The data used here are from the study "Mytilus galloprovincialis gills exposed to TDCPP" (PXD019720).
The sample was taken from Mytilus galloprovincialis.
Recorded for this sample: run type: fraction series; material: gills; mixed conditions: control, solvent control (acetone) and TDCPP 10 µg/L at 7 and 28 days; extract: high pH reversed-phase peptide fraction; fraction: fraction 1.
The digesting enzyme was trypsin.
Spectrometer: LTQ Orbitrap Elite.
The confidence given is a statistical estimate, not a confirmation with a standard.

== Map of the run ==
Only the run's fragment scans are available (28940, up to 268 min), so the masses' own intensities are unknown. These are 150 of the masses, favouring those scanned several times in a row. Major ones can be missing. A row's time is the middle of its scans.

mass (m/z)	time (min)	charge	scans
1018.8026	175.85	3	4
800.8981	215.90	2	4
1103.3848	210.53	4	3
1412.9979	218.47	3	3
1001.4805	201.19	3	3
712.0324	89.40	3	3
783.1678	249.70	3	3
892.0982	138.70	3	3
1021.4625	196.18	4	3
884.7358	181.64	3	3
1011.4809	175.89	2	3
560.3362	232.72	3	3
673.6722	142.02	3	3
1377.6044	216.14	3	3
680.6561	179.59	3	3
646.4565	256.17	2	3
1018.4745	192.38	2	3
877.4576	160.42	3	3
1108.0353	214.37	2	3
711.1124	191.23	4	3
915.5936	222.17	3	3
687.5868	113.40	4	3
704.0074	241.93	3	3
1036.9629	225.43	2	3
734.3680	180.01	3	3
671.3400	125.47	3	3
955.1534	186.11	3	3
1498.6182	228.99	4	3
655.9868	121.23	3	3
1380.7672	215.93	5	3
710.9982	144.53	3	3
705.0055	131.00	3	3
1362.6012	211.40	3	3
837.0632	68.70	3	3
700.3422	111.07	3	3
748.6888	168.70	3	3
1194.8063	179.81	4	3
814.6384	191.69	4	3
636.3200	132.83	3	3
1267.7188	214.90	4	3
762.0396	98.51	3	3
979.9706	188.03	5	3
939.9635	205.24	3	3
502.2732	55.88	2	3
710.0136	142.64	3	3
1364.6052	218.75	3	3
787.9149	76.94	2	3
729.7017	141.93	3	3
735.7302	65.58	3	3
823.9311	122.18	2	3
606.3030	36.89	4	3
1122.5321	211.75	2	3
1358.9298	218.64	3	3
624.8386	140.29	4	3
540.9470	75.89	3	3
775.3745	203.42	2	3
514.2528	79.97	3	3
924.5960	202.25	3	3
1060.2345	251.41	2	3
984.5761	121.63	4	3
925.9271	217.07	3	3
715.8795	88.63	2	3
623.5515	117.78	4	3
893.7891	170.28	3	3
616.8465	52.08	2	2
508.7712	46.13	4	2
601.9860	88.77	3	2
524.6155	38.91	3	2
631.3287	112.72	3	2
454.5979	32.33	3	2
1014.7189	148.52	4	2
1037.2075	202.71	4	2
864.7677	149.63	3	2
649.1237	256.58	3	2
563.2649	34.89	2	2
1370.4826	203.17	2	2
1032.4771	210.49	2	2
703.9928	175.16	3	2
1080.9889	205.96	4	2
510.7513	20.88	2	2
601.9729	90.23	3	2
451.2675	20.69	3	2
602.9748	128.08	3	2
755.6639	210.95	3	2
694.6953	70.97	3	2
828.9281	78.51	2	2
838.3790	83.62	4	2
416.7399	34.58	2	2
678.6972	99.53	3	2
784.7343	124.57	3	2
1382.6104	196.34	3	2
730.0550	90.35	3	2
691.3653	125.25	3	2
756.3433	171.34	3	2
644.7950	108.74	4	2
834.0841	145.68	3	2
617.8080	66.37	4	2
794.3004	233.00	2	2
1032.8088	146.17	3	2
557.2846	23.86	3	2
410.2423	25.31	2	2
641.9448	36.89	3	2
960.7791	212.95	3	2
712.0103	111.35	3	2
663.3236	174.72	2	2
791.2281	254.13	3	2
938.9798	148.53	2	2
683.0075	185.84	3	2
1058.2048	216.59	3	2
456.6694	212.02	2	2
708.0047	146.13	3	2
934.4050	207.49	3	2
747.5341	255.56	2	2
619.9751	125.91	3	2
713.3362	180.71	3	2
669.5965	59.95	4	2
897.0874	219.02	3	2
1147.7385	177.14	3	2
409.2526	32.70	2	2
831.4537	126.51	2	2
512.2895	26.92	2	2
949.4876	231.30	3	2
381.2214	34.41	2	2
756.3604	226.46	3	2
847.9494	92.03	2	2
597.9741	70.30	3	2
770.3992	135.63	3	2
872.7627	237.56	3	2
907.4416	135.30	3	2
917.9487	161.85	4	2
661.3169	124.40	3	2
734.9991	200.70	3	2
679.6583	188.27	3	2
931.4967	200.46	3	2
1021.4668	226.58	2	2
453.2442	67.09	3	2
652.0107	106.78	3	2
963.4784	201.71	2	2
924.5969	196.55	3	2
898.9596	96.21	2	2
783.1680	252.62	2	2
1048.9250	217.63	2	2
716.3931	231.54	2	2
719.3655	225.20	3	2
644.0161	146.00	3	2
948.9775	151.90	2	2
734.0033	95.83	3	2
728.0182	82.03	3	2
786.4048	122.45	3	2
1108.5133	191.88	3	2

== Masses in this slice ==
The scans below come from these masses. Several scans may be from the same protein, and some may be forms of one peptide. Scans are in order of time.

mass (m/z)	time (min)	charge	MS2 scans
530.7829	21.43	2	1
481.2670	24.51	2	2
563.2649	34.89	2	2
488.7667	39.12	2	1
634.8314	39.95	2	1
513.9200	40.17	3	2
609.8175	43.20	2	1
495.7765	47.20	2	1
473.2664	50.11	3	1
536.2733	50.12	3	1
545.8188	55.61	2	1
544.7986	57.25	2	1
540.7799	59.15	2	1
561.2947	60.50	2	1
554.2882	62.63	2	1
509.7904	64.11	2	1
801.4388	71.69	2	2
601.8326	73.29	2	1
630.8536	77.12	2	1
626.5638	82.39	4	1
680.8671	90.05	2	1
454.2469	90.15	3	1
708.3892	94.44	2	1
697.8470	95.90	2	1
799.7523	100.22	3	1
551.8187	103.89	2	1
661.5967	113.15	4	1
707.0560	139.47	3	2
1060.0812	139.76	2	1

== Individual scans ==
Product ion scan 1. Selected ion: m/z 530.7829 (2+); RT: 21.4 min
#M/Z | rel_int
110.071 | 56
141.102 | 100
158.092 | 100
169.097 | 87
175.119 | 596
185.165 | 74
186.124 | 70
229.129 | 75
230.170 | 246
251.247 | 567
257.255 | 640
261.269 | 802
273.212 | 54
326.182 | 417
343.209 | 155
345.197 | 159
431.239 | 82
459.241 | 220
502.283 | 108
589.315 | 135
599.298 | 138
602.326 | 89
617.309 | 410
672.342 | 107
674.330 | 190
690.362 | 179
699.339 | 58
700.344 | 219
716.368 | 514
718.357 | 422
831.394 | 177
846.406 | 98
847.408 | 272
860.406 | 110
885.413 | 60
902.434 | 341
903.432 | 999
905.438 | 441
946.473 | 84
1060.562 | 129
Proposed sequence: (tmt)-DNASTPAR (prob. 0.99)
Peaks accounted for: 175.119 y1, 716.368 y7, 718.357 b5, 326.182 y3-NH3, 617.309 b4, 230.170 cleaved tag, 459.241 b2, 700.344 b5-H2O, 690.362 a5, 345.197 b1, 343.209 y3, 599.298 b4-H2O, 589.315 a4, 1060.562 p, 502.283 a3, 158.092 y1-NH3, 602.326 y6, 229.129 y2-NH3, 699.339 y7-NH3

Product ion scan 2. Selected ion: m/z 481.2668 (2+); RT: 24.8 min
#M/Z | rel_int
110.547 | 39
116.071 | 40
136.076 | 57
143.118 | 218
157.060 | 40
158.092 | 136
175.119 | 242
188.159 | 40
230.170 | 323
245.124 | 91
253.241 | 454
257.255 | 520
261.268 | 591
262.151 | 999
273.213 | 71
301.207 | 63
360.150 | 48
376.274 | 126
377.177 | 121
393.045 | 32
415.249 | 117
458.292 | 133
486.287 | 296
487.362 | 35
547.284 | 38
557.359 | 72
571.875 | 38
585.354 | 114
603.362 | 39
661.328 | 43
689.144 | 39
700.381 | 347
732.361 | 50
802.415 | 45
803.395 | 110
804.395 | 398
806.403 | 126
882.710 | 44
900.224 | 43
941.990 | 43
Proposed sequence: (tmt)-ANAVN(deam)SR (prob. 0.99)
Peaks accounted for: 262.151 y2, 700.381 b5, 230.170 cleaved tag, 486.287 b3, 175.119 y1, 158.092 y1-NH3, 458.292 a3, 377.177 y3, 415.249 b2, 585.354 b4, 245.124 y2-NH3, 557.359 a4, 273.213 a1, 301.207 b1, 360.150 y3-NH3, 661.328 y6, 547.284 y5

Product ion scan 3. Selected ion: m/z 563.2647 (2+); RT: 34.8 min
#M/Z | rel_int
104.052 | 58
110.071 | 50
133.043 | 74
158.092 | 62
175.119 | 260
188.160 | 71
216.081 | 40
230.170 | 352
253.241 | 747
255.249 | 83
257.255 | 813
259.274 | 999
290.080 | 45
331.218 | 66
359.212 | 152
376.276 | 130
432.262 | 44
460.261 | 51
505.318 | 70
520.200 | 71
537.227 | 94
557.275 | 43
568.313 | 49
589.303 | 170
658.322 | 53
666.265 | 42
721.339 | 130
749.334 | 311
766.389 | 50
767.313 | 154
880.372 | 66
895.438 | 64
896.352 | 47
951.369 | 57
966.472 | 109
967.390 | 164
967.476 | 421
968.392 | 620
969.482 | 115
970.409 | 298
Proposed sequence: (tmt)-ETEC(cam)MAR (prob. 0.99)
Peaks accounted for: 230.170 cleaved tag, 749.334 b4, 175.119 y1, 589.303 b3, 767.313 y6, 359.212 b1, 721.339 a4, 537.227 y4, 133.043 imm(C(cam)), 520.200 y4-NH3, 331.218 a1, 880.372 b5, 158.092 y1-NH3, 104.052 imm(M), 460.261 b2, 432.262 a2, 666.265 y5

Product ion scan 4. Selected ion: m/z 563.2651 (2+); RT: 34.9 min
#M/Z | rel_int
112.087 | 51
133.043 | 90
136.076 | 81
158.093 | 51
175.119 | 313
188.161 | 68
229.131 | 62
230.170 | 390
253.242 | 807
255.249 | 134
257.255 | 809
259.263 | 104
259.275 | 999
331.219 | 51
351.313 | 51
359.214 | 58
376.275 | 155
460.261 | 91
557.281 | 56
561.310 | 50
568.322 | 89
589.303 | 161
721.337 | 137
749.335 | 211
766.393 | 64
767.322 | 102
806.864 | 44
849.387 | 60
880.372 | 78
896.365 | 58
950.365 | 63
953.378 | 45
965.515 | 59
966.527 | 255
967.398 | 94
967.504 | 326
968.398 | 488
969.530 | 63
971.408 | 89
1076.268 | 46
The same precursor as scan 3 and at about the same time. Recurring here: scan 3's b1, b2, b3, b4, b5, y1 and y6.
Proposed sequence: (tmt)-ETEC(cam)MAR (prob. 0.99)
Peaks accounted for: 230.170 cleaved tag, 175.119 y1, 749.335 b4, 589.303 b3, 721.337 a4, 767.322 y6, 460.261 b2, 133.043 imm(C(cam)), 880.372 b5, 229.131 y2-NH3, 359.214 b1, 112.087 imm(R-NH3), 331.219 a1, 158.093 y1-NH3, 561.310 a3

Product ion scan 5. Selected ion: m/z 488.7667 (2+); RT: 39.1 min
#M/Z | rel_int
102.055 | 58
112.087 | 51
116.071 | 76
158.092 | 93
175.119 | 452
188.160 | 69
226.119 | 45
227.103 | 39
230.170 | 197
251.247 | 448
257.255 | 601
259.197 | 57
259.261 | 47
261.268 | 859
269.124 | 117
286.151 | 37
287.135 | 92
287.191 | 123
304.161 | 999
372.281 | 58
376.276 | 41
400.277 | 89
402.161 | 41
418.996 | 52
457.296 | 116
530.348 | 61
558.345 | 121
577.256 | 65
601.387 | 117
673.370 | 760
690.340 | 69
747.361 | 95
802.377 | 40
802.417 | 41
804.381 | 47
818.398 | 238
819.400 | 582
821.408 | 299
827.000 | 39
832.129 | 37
Proposed sequence: (tmt)-GLGTDER (prob. 0.99)
Peaks accounted for: 304.161 y2, 673.370 b5, 175.119 y1, 230.170 cleaved tag, 287.191 b1, 558.345 b4, 457.296 b3, 158.092 y1-NH3, 287.135 y2-NH3, 400.277 b2, 690.340 y6, 577.256 y5, 530.348 a4, 102.055 imm(E), 372.281 a2, 259.197 a1, 112.087 imm(R-NH3), 402.161 y3-NH3, 802.417 b6, 286.151 y2-H2O

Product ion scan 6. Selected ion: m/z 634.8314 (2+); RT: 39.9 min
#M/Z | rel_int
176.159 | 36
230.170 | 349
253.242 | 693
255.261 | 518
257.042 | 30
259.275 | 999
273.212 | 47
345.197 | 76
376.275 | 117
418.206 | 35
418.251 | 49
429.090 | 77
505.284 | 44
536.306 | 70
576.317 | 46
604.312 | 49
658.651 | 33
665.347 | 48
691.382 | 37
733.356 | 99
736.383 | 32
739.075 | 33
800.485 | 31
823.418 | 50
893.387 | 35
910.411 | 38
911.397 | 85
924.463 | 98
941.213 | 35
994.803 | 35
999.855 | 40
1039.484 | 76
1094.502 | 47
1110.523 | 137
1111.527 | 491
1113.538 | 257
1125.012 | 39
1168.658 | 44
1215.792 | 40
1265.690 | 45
Proposed sequence: (tmt)-DTSAEC(cam)K(tmt) (prob. 0.90)
Peaks accounted for: 230.170 cleaved tag, 376.275 y1, 733.356 b5, 924.463 y6, 345.197 b1, 536.306 y2, 823.418 y5, 418.251 a2, 604.312 b4, 665.347 y3, 576.317 a4, 505.284 a3, 893.387 b6, 736.383 y4

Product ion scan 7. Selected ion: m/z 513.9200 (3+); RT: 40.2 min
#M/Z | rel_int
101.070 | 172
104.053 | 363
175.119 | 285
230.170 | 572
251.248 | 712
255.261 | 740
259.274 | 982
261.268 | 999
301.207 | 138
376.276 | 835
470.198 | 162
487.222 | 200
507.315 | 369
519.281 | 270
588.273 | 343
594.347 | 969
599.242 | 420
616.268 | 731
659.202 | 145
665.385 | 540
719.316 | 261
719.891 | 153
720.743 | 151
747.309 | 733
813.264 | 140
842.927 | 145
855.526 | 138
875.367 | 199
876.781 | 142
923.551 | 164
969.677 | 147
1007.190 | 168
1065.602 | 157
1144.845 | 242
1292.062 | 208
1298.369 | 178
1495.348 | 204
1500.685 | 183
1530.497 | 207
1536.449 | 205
Proposed sequence: QSRDEMQASMK(tmt) (prob. 0.99)
Peaks accounted for: 594.347 y3, 376.276 y1, 747.309 b6, 616.268 b5, 230.170 cleaved tag, 665.385 y4, 599.242 b5-NH3, 507.315 y2, 104.053 imm(M), 588.273 a5, 719.316 a6, 487.222 b4, 875.367 b7, 101.070 a1, 470.198 b4-NH3

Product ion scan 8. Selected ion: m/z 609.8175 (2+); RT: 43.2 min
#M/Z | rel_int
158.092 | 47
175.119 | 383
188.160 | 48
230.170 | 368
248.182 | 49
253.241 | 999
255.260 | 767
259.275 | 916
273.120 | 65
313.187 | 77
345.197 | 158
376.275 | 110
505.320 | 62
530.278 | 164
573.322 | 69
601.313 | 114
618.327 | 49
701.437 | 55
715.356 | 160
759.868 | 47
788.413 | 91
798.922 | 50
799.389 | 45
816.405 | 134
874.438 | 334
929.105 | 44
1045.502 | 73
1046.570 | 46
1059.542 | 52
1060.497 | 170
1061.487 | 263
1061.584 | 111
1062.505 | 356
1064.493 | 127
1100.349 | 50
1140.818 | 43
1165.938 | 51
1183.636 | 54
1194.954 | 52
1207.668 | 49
Proposed sequence: (tmt)-DANANTLDR (prob. 0.99)
Peaks accounted for: 175.119 y1, 230.170 cleaved tag, 874.438 y8, 530.278 b3, 715.356 b5, 345.197 b1, 816.405 b6, 601.313 b4, 788.413 a6, 573.322 a4, 273.120 y2-NH3, 158.092 y1-NH3

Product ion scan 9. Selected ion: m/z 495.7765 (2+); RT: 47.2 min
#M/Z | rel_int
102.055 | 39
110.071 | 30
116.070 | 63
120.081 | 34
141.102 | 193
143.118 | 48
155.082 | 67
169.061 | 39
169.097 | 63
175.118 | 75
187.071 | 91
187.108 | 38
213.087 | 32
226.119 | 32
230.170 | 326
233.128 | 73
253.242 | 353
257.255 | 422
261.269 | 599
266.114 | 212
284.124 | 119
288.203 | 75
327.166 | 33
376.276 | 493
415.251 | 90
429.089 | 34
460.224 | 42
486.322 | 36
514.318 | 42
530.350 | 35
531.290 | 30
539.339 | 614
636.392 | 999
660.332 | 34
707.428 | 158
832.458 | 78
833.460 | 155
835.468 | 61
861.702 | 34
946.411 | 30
Proposed sequence: EGPAPYK(tmt) (prob. 0.98)
Peaks accounted for: 636.392 y3, 539.339 y2, 376.276 y1, 230.170 cleaved tag, 266.114 b3-H2O, 141.102 internal-PA-CO, 707.428 y4, 284.124 b3, 187.071 b2, 155.082 internal-GP, 169.097 internal-PA, 102.055 a1, 169.061 b2-H2O, 226.119 internal-GPA

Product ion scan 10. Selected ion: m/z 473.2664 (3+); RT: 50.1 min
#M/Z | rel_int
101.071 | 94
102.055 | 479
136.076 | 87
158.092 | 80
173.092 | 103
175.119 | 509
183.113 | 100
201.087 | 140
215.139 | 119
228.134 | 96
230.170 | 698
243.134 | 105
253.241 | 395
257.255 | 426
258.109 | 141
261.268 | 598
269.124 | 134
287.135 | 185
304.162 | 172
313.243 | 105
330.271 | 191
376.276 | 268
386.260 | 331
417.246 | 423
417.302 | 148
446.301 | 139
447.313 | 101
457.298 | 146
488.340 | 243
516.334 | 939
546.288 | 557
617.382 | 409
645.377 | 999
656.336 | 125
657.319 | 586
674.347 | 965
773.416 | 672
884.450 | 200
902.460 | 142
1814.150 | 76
Proposed sequence: SK(tmt)AEVQELER (prob. 0.99)
Peaks accounted for: 645.377 b4, 674.347 y5, 516.334 b3, 230.170 cleaved tag, 773.416 y6, 657.319 y5-NH3, 546.288 y4, 175.119 y1, 102.055 imm(E), 417.246 y3, 617.382 a4, 488.340 a3, 884.450 y7-H2O, 287.135 y2-NH3, 304.162 y2, 417.302 a2, 902.460 y7, 258.109 internal-QE, 201.087 internal-AE, 656.336 y5-H2O, 215.139 internal-EL-CO, 243.134 internal-EL, 173.092 internal-AE-CO, 228.134 internal-VQ, 101.071 imm(Q), 158.092 y1-NH3

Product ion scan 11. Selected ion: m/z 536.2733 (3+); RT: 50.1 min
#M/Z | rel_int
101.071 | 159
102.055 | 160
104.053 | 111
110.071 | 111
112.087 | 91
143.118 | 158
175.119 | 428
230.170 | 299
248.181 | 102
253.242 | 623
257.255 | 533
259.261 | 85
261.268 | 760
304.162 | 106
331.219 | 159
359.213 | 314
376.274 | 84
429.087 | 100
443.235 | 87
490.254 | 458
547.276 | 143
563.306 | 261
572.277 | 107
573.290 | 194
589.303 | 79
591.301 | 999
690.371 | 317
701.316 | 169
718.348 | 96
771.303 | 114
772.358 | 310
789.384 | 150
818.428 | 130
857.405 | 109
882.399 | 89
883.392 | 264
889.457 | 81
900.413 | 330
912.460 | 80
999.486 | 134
Proposed sequence: (tmt)-EMTVQAEEERR (prob. 0.99)
Peaks accounted for: 591.301 b3, 490.254 b2, 175.119 y1, 900.413 y7-NH3, 690.371 b4, 359.213 b1, 772.358 y6-NH3, 230.170 cleaved tag, 563.306 a3, 573.290 b3-H2O, 701.316 y5-NH3, 102.055 imm(E), 331.219 y2, 101.071 imm(Q), 789.384 y6, 999.486 y8-NH3, 818.428 b5, 104.053 imm(M), 572.277 y4-NH3, 718.348 y5, 112.087 imm(R-NH3), 443.235 y3-NH3, 589.303 y4

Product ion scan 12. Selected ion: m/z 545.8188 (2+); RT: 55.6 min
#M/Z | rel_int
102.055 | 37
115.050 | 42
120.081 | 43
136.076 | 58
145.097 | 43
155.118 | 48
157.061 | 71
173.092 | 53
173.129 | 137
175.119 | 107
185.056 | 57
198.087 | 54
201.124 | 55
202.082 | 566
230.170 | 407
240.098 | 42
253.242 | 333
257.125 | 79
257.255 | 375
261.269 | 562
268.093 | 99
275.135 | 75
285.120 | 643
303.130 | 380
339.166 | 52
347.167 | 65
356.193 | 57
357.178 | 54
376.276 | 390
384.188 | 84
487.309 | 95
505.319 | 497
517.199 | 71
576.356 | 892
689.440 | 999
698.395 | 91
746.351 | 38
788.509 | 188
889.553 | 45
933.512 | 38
Proposed sequence: SNTVLAEK(tmt) (prob. 0.99)
Peaks accounted for: 689.440 y4, 576.356 y3, 285.120 b3-H2O, 202.082 b2, 505.319 y2, 230.170 cleaved tag, 376.276 y1, 303.130 b3, 788.509 y5, 173.129 internal-TV-CO, 487.309 y2-H2O, 384.188 b4-H2O, 275.135 a3, 185.056 b2-NH3, 201.124 internal-TV, 889.553 y6, 102.055 imm(E)

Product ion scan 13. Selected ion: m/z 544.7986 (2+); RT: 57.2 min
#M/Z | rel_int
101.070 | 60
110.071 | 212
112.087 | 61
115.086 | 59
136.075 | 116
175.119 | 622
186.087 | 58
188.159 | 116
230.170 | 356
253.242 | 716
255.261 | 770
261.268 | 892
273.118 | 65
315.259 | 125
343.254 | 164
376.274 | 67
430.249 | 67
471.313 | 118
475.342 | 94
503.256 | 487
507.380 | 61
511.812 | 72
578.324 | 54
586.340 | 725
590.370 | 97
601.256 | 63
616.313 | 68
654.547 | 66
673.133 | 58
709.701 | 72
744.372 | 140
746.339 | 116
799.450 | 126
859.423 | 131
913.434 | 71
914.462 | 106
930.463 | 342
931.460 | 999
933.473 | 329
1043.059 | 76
Proposed sequence: (tmt)-LQDVNDR (prob. 0.90)
Peaks accounted for: 586.340 b3, 175.119 y1, 503.256 y4, 230.170 cleaved tag, 343.254 b1, 799.450 b5, 315.259 a1, 471.313 b2, 746.339 y6, 273.118 y2-NH3, 601.256 y5-NH3, 112.087 imm(R-NH3), 101.070 imm(Q)

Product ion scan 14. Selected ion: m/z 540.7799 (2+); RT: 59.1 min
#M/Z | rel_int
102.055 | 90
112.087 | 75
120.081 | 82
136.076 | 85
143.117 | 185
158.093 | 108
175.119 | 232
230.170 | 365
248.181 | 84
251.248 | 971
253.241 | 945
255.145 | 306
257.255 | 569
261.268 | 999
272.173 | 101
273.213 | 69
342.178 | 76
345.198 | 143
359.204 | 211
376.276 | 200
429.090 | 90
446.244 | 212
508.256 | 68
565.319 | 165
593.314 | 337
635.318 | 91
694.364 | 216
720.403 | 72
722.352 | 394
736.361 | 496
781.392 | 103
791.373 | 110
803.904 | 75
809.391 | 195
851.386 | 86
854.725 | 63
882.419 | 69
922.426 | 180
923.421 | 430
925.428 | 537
Proposed sequence: (tmt)-DTFESPR (prob. 0.99)
Peaks accounted for: 736.361 y6, 722.352 b4, 230.170 cleaved tag, 593.314 b3, 255.145 y2-NH3, 175.119 y1, 694.364 a4, 446.244 b2, 359.204 y3, 809.391 b5, 565.319 a3, 345.198 b1, 791.373 b5-H2O, 158.093 y1-NH3, 781.392 a5, 272.173 y2, 635.318 y5, 102.055 imm(E), 120.081 imm(F), 342.178 y3-NH3, 112.087 imm(R-NH3)

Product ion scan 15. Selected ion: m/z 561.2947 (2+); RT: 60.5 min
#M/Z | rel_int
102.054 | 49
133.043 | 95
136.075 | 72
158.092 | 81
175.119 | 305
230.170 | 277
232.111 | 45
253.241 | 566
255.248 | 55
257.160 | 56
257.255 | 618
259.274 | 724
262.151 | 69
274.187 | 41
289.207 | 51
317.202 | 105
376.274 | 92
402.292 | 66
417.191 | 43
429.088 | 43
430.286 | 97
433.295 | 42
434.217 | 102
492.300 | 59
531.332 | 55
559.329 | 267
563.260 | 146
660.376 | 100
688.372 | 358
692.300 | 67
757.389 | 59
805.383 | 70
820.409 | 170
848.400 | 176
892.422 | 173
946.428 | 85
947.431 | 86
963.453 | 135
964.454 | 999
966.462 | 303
Proposed sequence: (tmt)-SIEEC(cam)VR (prob. 0.99)
Peaks accounted for: 688.372 b4, 175.119 y1, 230.170 cleaved tag, 559.329 b3, 848.400 b5, 820.409 a5, 563.260 y4, 317.202 b1, 434.217 y3, 660.376 a4, 430.286 b2, 133.043 imm(C(cam)), 158.092 y1-NH3, 805.383 y6, 692.300 y5, 402.292 a2, 257.160 y2-NH3, 531.332 a3, 289.207 a1, 102.054 imm(E), 417.191 y3-NH3, 274.187 y2

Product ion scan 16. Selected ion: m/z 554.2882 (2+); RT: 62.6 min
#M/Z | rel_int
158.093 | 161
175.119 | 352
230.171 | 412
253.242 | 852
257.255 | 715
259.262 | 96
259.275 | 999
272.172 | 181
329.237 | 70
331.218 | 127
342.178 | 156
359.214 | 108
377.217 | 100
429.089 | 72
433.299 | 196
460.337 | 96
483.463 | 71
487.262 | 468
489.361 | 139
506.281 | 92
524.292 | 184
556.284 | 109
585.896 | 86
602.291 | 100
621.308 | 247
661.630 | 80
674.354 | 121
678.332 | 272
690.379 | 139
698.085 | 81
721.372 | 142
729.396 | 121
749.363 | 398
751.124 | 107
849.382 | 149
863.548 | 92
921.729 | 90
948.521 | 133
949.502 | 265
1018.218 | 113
Proposed sequence: unknown

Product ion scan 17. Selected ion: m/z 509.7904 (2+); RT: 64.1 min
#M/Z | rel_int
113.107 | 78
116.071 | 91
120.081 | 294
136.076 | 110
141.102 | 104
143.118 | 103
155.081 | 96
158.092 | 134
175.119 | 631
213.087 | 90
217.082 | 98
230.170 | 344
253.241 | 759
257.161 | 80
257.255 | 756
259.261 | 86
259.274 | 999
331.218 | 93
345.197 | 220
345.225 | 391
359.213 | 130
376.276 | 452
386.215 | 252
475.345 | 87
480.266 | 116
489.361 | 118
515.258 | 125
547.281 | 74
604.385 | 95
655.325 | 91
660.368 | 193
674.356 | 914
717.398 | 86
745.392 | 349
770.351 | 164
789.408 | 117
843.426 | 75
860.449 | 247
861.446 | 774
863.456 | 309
Proposed sequence: (tmt)-ELSDAVR (prob. 0.80); or something else (prob. 0.20)
Peaks accounted for: 674.356 b4, 175.119 y1, 345.225 y3, 745.392 b5, 230.170 cleaved tag, 660.368 y6, 158.092 y1-NH3, 359.213 b1, 331.218 a1, 717.398 a5, 257.161 y2-NH3, 547.281 y5

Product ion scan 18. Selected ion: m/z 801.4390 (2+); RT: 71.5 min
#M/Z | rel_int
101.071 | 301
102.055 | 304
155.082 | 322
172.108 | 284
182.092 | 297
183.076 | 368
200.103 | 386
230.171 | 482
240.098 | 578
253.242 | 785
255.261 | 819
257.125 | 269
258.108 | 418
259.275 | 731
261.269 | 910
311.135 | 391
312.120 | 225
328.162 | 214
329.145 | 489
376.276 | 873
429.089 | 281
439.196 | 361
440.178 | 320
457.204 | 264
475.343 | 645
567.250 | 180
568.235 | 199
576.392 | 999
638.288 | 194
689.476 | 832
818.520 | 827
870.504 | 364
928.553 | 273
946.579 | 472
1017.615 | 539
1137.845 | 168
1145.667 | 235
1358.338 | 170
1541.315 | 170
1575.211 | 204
Proposed sequence: QAEQQAQELTVK(tmt) (prob. 0.99)
Peaks accounted for: 576.392 y3, 376.276 y1, 689.476 y4, 818.520 y5, 475.343 y2, 240.098 internal-EQ-H2O, 1017.615 y7, 329.145 b3, 230.171 cleaved tag, 946.579 y6, 258.108 internal-EQ, 311.135 b3-H2O, 200.103 b2, 183.076 b2-NH3, 439.196 b4-H2O, 440.178 b4-NH3, 102.055 imm(E), 101.071 a1, 182.092 b2-H2O, 172.108 a2, 257.125 internal-QQ, 457.204 b4, 1145.667 y8, 312.120 b3-NH3, 328.162 internal-QQA, 568.235 b5-NH3, 638.288 b6-H2O, 567.250 b5-H2O

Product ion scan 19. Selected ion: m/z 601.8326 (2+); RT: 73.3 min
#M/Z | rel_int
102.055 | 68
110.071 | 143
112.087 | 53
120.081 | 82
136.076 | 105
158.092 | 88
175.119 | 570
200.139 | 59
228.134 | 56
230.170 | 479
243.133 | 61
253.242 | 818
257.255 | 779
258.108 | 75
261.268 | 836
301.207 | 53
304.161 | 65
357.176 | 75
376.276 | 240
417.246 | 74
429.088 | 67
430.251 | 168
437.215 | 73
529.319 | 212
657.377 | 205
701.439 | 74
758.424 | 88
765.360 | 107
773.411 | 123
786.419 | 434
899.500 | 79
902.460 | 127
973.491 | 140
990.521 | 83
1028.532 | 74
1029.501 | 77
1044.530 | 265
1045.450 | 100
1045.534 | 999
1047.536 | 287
Compared with scan 10, the neutral mass is about 215.13 Da lighter. The peaks in common include that scan's y1, y2, y3, y6 and y7. Moved by the same mass: scan 10's b3 to 301.207 (b1 here), b4 to 430.251 (b2 here).
Proposed sequence: (tmt)-AEVQELER (prob. 0.99)
Peaks accounted for: 175.119 y1, 230.170 cleaved tag, 786.419 b5, 529.319 b3, 657.377 b4, 430.251 b2, 902.460 y7, 773.411 y6, 758.424 a5, 158.092 y1-NH3, 899.500 b6, 357.176 internal-EVQ, 417.246 y3, 102.055 imm(E), 304.161 y2, 301.207 b1, 112.087 imm(R-NH3)

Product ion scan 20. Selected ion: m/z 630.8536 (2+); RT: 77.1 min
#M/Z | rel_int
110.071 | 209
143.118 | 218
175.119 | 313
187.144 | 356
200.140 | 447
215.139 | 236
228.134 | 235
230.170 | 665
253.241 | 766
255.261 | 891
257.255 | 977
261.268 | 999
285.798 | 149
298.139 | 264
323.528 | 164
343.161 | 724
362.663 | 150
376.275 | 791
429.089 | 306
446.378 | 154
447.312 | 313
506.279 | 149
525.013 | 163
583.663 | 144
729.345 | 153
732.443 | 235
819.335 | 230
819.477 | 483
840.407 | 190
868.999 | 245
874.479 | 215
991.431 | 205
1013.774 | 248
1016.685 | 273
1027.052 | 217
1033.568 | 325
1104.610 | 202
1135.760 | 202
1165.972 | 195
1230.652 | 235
Proposed sequence: none found

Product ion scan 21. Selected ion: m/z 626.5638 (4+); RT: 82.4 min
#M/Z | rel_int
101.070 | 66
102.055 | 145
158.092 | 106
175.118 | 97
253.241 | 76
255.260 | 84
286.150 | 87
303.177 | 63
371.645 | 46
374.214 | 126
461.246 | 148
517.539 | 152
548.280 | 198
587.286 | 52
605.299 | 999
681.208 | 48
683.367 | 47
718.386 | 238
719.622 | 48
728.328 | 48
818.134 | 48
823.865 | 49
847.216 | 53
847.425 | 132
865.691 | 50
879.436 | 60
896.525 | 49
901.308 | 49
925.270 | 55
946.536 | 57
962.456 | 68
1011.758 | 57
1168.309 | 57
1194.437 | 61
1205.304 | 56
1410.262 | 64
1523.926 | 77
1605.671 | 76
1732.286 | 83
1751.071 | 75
Proposed sequence: (tmt)-RNAEAERDELQDEIGSSAAGR (prob. 0.90)
Peaks accounted for: 605.299 y7, 718.386 y8, 548.280 y6, 461.246 y5, 102.055 imm(E), 847.425 y9, 374.214 y4, 158.092 y1-NH3, 175.118 y1, 286.150 y3-NH3, 962.456 y10, 101.070 imm(Q), 303.177 y3, 587.286 y7-H2O, 683.367 b4-NH3

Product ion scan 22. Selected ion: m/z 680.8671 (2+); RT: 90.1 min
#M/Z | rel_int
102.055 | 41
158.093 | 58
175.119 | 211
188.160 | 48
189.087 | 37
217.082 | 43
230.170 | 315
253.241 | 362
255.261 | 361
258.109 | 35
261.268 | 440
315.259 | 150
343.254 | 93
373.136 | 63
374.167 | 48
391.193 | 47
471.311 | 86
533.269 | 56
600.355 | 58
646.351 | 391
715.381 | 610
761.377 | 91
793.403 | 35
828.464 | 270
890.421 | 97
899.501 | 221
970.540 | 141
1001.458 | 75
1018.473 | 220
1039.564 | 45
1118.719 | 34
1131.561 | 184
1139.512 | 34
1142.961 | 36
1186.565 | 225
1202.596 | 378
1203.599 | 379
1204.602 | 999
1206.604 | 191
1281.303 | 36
Proposed sequence: (tmt)-LQEDLAASER (prob. 0.99)
Peaks accounted for: 715.381 b4, 646.351 y6, 230.170 cleaved tag, 828.464 b5, 899.501 b6, 1018.473 y9, 175.119 y1, 315.259 a1, 970.540 b7, 890.421 y8, 343.254 b1, 761.377 y7, 471.311 b2, 1001.458 y9-NH3, 373.136 internal-QED, 158.093 y1-NH3, 600.355 b3, 533.269 y5, 374.167 y3-NH3, 391.193 y3, 1039.564 b8-H2O, 217.082 internal-SE, 102.055 imm(E), 189.087 internal-SE-CO, 258.109 internal-QE

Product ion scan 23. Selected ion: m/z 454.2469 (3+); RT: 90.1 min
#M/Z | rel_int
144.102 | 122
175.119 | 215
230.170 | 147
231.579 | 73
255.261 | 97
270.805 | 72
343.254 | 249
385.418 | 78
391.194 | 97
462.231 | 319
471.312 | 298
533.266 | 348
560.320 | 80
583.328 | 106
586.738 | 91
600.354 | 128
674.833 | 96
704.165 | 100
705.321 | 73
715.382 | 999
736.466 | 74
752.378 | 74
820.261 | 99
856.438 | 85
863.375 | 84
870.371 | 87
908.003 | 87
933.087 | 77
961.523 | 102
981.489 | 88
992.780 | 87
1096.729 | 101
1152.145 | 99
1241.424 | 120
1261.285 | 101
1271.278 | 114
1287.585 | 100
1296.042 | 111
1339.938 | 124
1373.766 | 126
The same neutral mass as scan 22, in a different charge state and at about the same time. The peaks in common include scan 22's b1, b2, b3, b4, y1, y3 and y5.
Proposed sequence: (tmt)-LQEDLAASER (prob. 0.99)
Peaks accounted for: 715.382 b4, 533.266 y5, 462.231 y4, 471.312 b2, 343.254 b1, 175.119 y1, 230.170 cleaved tag, 600.354 b3, 583.328 b3-NH3, 391.194 y3

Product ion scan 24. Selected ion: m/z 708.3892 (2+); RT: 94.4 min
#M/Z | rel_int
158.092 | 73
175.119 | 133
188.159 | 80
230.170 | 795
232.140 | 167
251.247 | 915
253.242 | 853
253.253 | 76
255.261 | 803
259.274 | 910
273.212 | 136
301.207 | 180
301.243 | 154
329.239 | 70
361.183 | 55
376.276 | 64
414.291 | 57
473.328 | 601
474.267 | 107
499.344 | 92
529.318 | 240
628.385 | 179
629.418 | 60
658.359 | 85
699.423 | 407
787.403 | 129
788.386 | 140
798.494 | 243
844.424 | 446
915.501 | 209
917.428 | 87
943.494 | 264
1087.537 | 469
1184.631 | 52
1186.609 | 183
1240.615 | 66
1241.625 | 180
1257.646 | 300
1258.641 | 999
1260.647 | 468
Proposed sequence: (tmt)-VGLEAVQEEGR (prob. 0.99)
Peaks accounted for: 230.170 cleaved tag, 1087.537 y10, 699.423 b5, 798.494 b6, 628.385 b4, 232.140 y2, 301.243 a1, 788.386 y7, 175.119 y1, 499.344 b3, 917.428 y8, 158.092 y1-NH3, 329.239 b1, 361.183 y3, 1184.631 b9
Further peaks fit a co-eluting peptide: (tmt)-ALDEEGVPK(tmt), 2+, precursor 708.41. Ions: 376.276 y1, 414.291 b2, 473.328 y2, 529.318 b3, 629.418 y4, 658.359 b4, 787.403 b5, 844.424 b6, 943.494 b7

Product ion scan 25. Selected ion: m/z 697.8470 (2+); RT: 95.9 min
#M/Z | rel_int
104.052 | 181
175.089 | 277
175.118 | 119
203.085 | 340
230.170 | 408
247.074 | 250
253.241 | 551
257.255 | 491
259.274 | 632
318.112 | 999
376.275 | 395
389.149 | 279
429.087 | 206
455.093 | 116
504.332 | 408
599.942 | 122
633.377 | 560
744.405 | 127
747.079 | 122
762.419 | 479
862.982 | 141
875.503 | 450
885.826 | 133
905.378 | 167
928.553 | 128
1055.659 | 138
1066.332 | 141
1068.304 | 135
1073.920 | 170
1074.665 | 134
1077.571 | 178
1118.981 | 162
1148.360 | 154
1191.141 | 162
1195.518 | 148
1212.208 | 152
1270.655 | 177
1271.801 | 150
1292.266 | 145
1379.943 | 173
Proposed sequence: AMDAMLEEQK(tmt) (prob. 0.99)
Peaks accounted for: 318.112 b3, 633.377 y3, 762.419 y4, 875.503 y5, 230.170 cleaved tag, 504.332 y2, 376.275 y1, 203.085 b2, 389.149 b4, 175.089 a2, 247.074 internal-MD, 104.052 imm(M), 1077.571 y7, 744.405 y4-H2O

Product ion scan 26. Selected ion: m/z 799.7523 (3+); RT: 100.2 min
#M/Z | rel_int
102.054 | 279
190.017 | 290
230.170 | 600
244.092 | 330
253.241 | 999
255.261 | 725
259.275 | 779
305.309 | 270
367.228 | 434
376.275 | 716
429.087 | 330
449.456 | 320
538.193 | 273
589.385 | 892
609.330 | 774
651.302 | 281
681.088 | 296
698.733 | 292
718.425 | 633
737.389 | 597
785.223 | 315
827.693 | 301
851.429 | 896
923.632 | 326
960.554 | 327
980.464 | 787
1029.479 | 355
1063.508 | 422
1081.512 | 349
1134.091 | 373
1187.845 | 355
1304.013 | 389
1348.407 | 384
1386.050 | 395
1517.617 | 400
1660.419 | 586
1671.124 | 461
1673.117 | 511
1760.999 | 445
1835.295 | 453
Proposed sequence: (tmt)-HNQQNETLNEELENVK(tmt) (prob. 0.99)
Peaks accounted for: 851.429 b5, 589.385 y3, 980.464 b6, 609.330 b3, 376.275 y1, 718.425 y4, 230.170 cleaved tag, 737.389 b4, 367.228 b1, 1063.508 b7-H2O, 1081.512 b7, 960.554 y6, 102.054 imm(E)

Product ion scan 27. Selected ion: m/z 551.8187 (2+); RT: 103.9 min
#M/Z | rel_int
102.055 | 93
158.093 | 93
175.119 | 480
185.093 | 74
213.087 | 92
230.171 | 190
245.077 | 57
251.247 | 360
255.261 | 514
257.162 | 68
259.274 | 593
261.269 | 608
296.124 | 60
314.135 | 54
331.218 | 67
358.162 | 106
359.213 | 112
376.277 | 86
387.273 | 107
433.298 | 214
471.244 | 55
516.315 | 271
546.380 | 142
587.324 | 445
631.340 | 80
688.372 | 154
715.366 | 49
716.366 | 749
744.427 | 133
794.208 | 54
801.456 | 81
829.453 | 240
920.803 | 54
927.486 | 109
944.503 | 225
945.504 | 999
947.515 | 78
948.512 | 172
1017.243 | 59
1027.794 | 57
Proposed sequence: (tmt)-EIDELVR (prob. 0.99)
Peaks accounted for: 716.366 b4, 175.119 y1, 587.324 b3, 516.315 y4, 829.453 b5, 230.171 cleaved tag, 688.372 a4, 744.427 y6, 359.213 b1, 387.273 y3, 358.162 internal-IDE, 158.093 y1-NH3, 102.055 imm(E), 801.456 a5, 631.340 y5, 257.162 y2-NH3, 331.218 a1, 471.244 internal-IDEL

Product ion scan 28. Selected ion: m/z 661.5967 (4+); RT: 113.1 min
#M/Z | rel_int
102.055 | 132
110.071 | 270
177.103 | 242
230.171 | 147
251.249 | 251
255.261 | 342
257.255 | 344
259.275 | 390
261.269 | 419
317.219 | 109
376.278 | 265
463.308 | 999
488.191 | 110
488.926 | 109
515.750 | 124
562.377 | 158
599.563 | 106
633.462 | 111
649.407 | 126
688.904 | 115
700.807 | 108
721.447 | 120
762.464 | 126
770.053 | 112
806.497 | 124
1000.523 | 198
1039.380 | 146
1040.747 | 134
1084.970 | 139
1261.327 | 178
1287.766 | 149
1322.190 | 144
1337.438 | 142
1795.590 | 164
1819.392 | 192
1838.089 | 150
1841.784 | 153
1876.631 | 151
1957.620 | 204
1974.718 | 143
Proposed sequence: (tmt)-REEEVQHALQSAEEESVSK(tmt) (prob. 0.90)
Peaks accounted for: 463.308 y2, 110.071 imm(H), 376.278 y1, 1000.523 b6, 562.377 y3, 230.171 cleaved tag, 1322.190 p^2+, 102.055 imm(E), 649.407 y4

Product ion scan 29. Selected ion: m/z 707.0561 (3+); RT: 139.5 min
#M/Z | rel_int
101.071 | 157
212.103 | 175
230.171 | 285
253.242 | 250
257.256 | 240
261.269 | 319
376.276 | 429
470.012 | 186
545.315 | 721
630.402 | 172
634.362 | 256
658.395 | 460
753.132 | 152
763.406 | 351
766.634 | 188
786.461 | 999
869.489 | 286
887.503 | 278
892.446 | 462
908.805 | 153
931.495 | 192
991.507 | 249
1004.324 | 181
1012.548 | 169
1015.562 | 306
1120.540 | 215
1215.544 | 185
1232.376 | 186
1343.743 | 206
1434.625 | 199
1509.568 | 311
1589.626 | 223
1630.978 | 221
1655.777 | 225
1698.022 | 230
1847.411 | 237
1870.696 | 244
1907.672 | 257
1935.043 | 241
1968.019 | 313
Proposed sequence: (tmt)-VSEIQTQLVEEEEK(tmt) (prob. 0.99)
Peaks accounted for: 786.461 b5, 545.315 b3, 892.446 y5, 658.395 b4, 376.276 y1, 763.406 y4, 1015.562 b7, 869.489 b6-H2O, 230.171 cleaved tag, 887.503 b6, 634.362 y3, 991.507 y6, 630.402 a4, 101.071 imm(Q)

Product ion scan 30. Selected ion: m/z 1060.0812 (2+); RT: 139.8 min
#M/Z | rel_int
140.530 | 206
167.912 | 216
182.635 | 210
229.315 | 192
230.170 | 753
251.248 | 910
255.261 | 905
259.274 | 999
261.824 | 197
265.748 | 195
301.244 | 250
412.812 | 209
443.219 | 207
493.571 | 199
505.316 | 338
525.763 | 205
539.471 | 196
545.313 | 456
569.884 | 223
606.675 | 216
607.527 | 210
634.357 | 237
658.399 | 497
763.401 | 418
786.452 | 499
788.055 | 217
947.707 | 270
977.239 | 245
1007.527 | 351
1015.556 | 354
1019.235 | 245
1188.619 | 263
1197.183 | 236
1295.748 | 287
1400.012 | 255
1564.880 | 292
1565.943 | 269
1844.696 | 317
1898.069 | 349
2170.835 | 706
Same neutral mass as scan 29, at another charge and at about the same time. Shared peaks include scan 29's b3, b4, b5, b7, y3 and y4.
Proposed sequence: (tmt)-VSEIQTQLVEEEEK(tmt) (prob. 0.99)
Peaks accounted for: 230.170 cleaved tag, 786.452 b5, 658.399 b4, 545.313 b3, 763.401 y4, 1015.556 b7, 505.316 y2, 301.244 a1, 634.357 y3

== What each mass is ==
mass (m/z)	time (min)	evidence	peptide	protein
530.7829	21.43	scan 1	(tmt)-DNASTPAR	Nucleolin (A0A8B6EPX2)
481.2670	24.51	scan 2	(tmt)-ANAVN(deam)SR	Myosin heavy chain (A0A8B6EPW8)
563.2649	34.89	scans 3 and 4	(tmt)-ETEC(cam)MAR	Dynein heavy chain, axonemal (A0A8B6FN07)
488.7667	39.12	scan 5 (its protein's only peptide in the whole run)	(tmt)-GLGTDER	Annexin (A0A8B6HK48) (rests on one peptide)
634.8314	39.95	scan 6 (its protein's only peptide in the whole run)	(tmt)-DTSAEC(cam)K(tmt)	Uncharacterized protein (A0A8B6FSI9) (rests on one peptide)
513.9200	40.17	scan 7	QSRDEMQASMK(tmt)	Myosin heavy chain (A0A8B6EPW8)
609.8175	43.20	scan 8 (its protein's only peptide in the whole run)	(tmt)-DANANTLDR	Uncharacterized protein (A0A8B6F6K7) (rests on one peptide)
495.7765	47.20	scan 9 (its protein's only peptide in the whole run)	EGPAPYK(tmt)	Adenylyl cyclase-associated protein (A0A8B6D2D4) (rests on one peptide)
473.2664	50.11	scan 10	SK(tmt)AEVQELER	Myosin heavy chain (A0A8B6EPW8)
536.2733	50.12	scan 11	(tmt)-EMTVQAEEERR	Myosin heavy chain (A0A8B6EPW8)
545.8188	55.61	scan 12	SNTVLAEK(tmt)	CD80-like immunoglobulin C2-set domain-containing protein (A0A8B6GVE1)
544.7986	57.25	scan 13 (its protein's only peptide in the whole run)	(tmt)-LQDVNDR	Golgi SNAP receptor complex member 1 (A0A8B6EK43) (rests on one peptide)
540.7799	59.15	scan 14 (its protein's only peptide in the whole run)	(tmt)-DTFESPR	Peroxidase (A0A8B6CHI8) (rests on one peptide)
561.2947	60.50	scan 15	(tmt)-SIEEC(cam)VR	Adenosine kinase (A0A8B6EPD4)
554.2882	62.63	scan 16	not assigned	-
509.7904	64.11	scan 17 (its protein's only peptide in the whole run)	(tmt)-ELSDAVR (uncertain)	Coiled-coil domain-containing protein 171 (A0A8B6FZ96), if the peptide is right (rests on one peptide)
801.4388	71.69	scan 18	QAEQQAQELTVK(tmt)	Myosin heavy chain (A0A8B6EPW8)
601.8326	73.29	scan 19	(tmt)-AEVQELER	Myosin heavy chain (A0A8B6EPW8)
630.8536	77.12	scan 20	not assigned	-
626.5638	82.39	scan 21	(tmt)-RNAEAERDELQDEIGSSAAGR	Myosin heavy chain (A0A8B6EPW8)
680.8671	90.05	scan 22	(tmt)-LQEDLAASER	Myosin heavy chain (A0A8B6EPW8)
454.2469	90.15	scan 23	(tmt)-LQEDLAASER	Myosin heavy chain (A0A8B6EPW8)
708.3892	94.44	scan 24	(tmt)-VGLEAVQEEGR	PLAT domain-containing protein (A0A8B6ER29)
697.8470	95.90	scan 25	AMDAMLEEQK(tmt)	Myosin heavy chain (A0A8B6EPW8)
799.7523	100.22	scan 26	(tmt)-HNQQNETLNEELENVK(tmt)	Myosin heavy chain (A0A8B6EPW8)
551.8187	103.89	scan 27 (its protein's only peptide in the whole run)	(tmt)-EIDELVR	Ribosome maturation protein SDO1 (A0A8B6EAR1) (rests on one peptide)
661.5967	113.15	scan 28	(tmt)-REEEVQHALQSAEEESVSK(tmt)	Myosin heavy chain (A0A8B6EPW8)
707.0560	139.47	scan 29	(tmt)-VSEIQTQLVEEEEK(tmt)	Myosin heavy chain (A0A8B6EPW8)
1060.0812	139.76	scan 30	(tmt)-VSEIQTQLVEEEEK(tmt)	Myosin heavy chain (A0A8B6EPW8)

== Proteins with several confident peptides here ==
- Scans 2, 7, 10, 11, 18, 19, 21, 22, 23, 25, 26, 28, 29 and 30: 12 peptides of Myosin heavy chain (MGAL_10B062845, A0A8B6EPW8). These scans cover residues 396-405, 533-546, 613-631, 726-741, 781-792, 1061-1070, 1138-1144, 1191-1201, 1217-1226, 1229-1249 and 1378-1388 of its 1489 residues.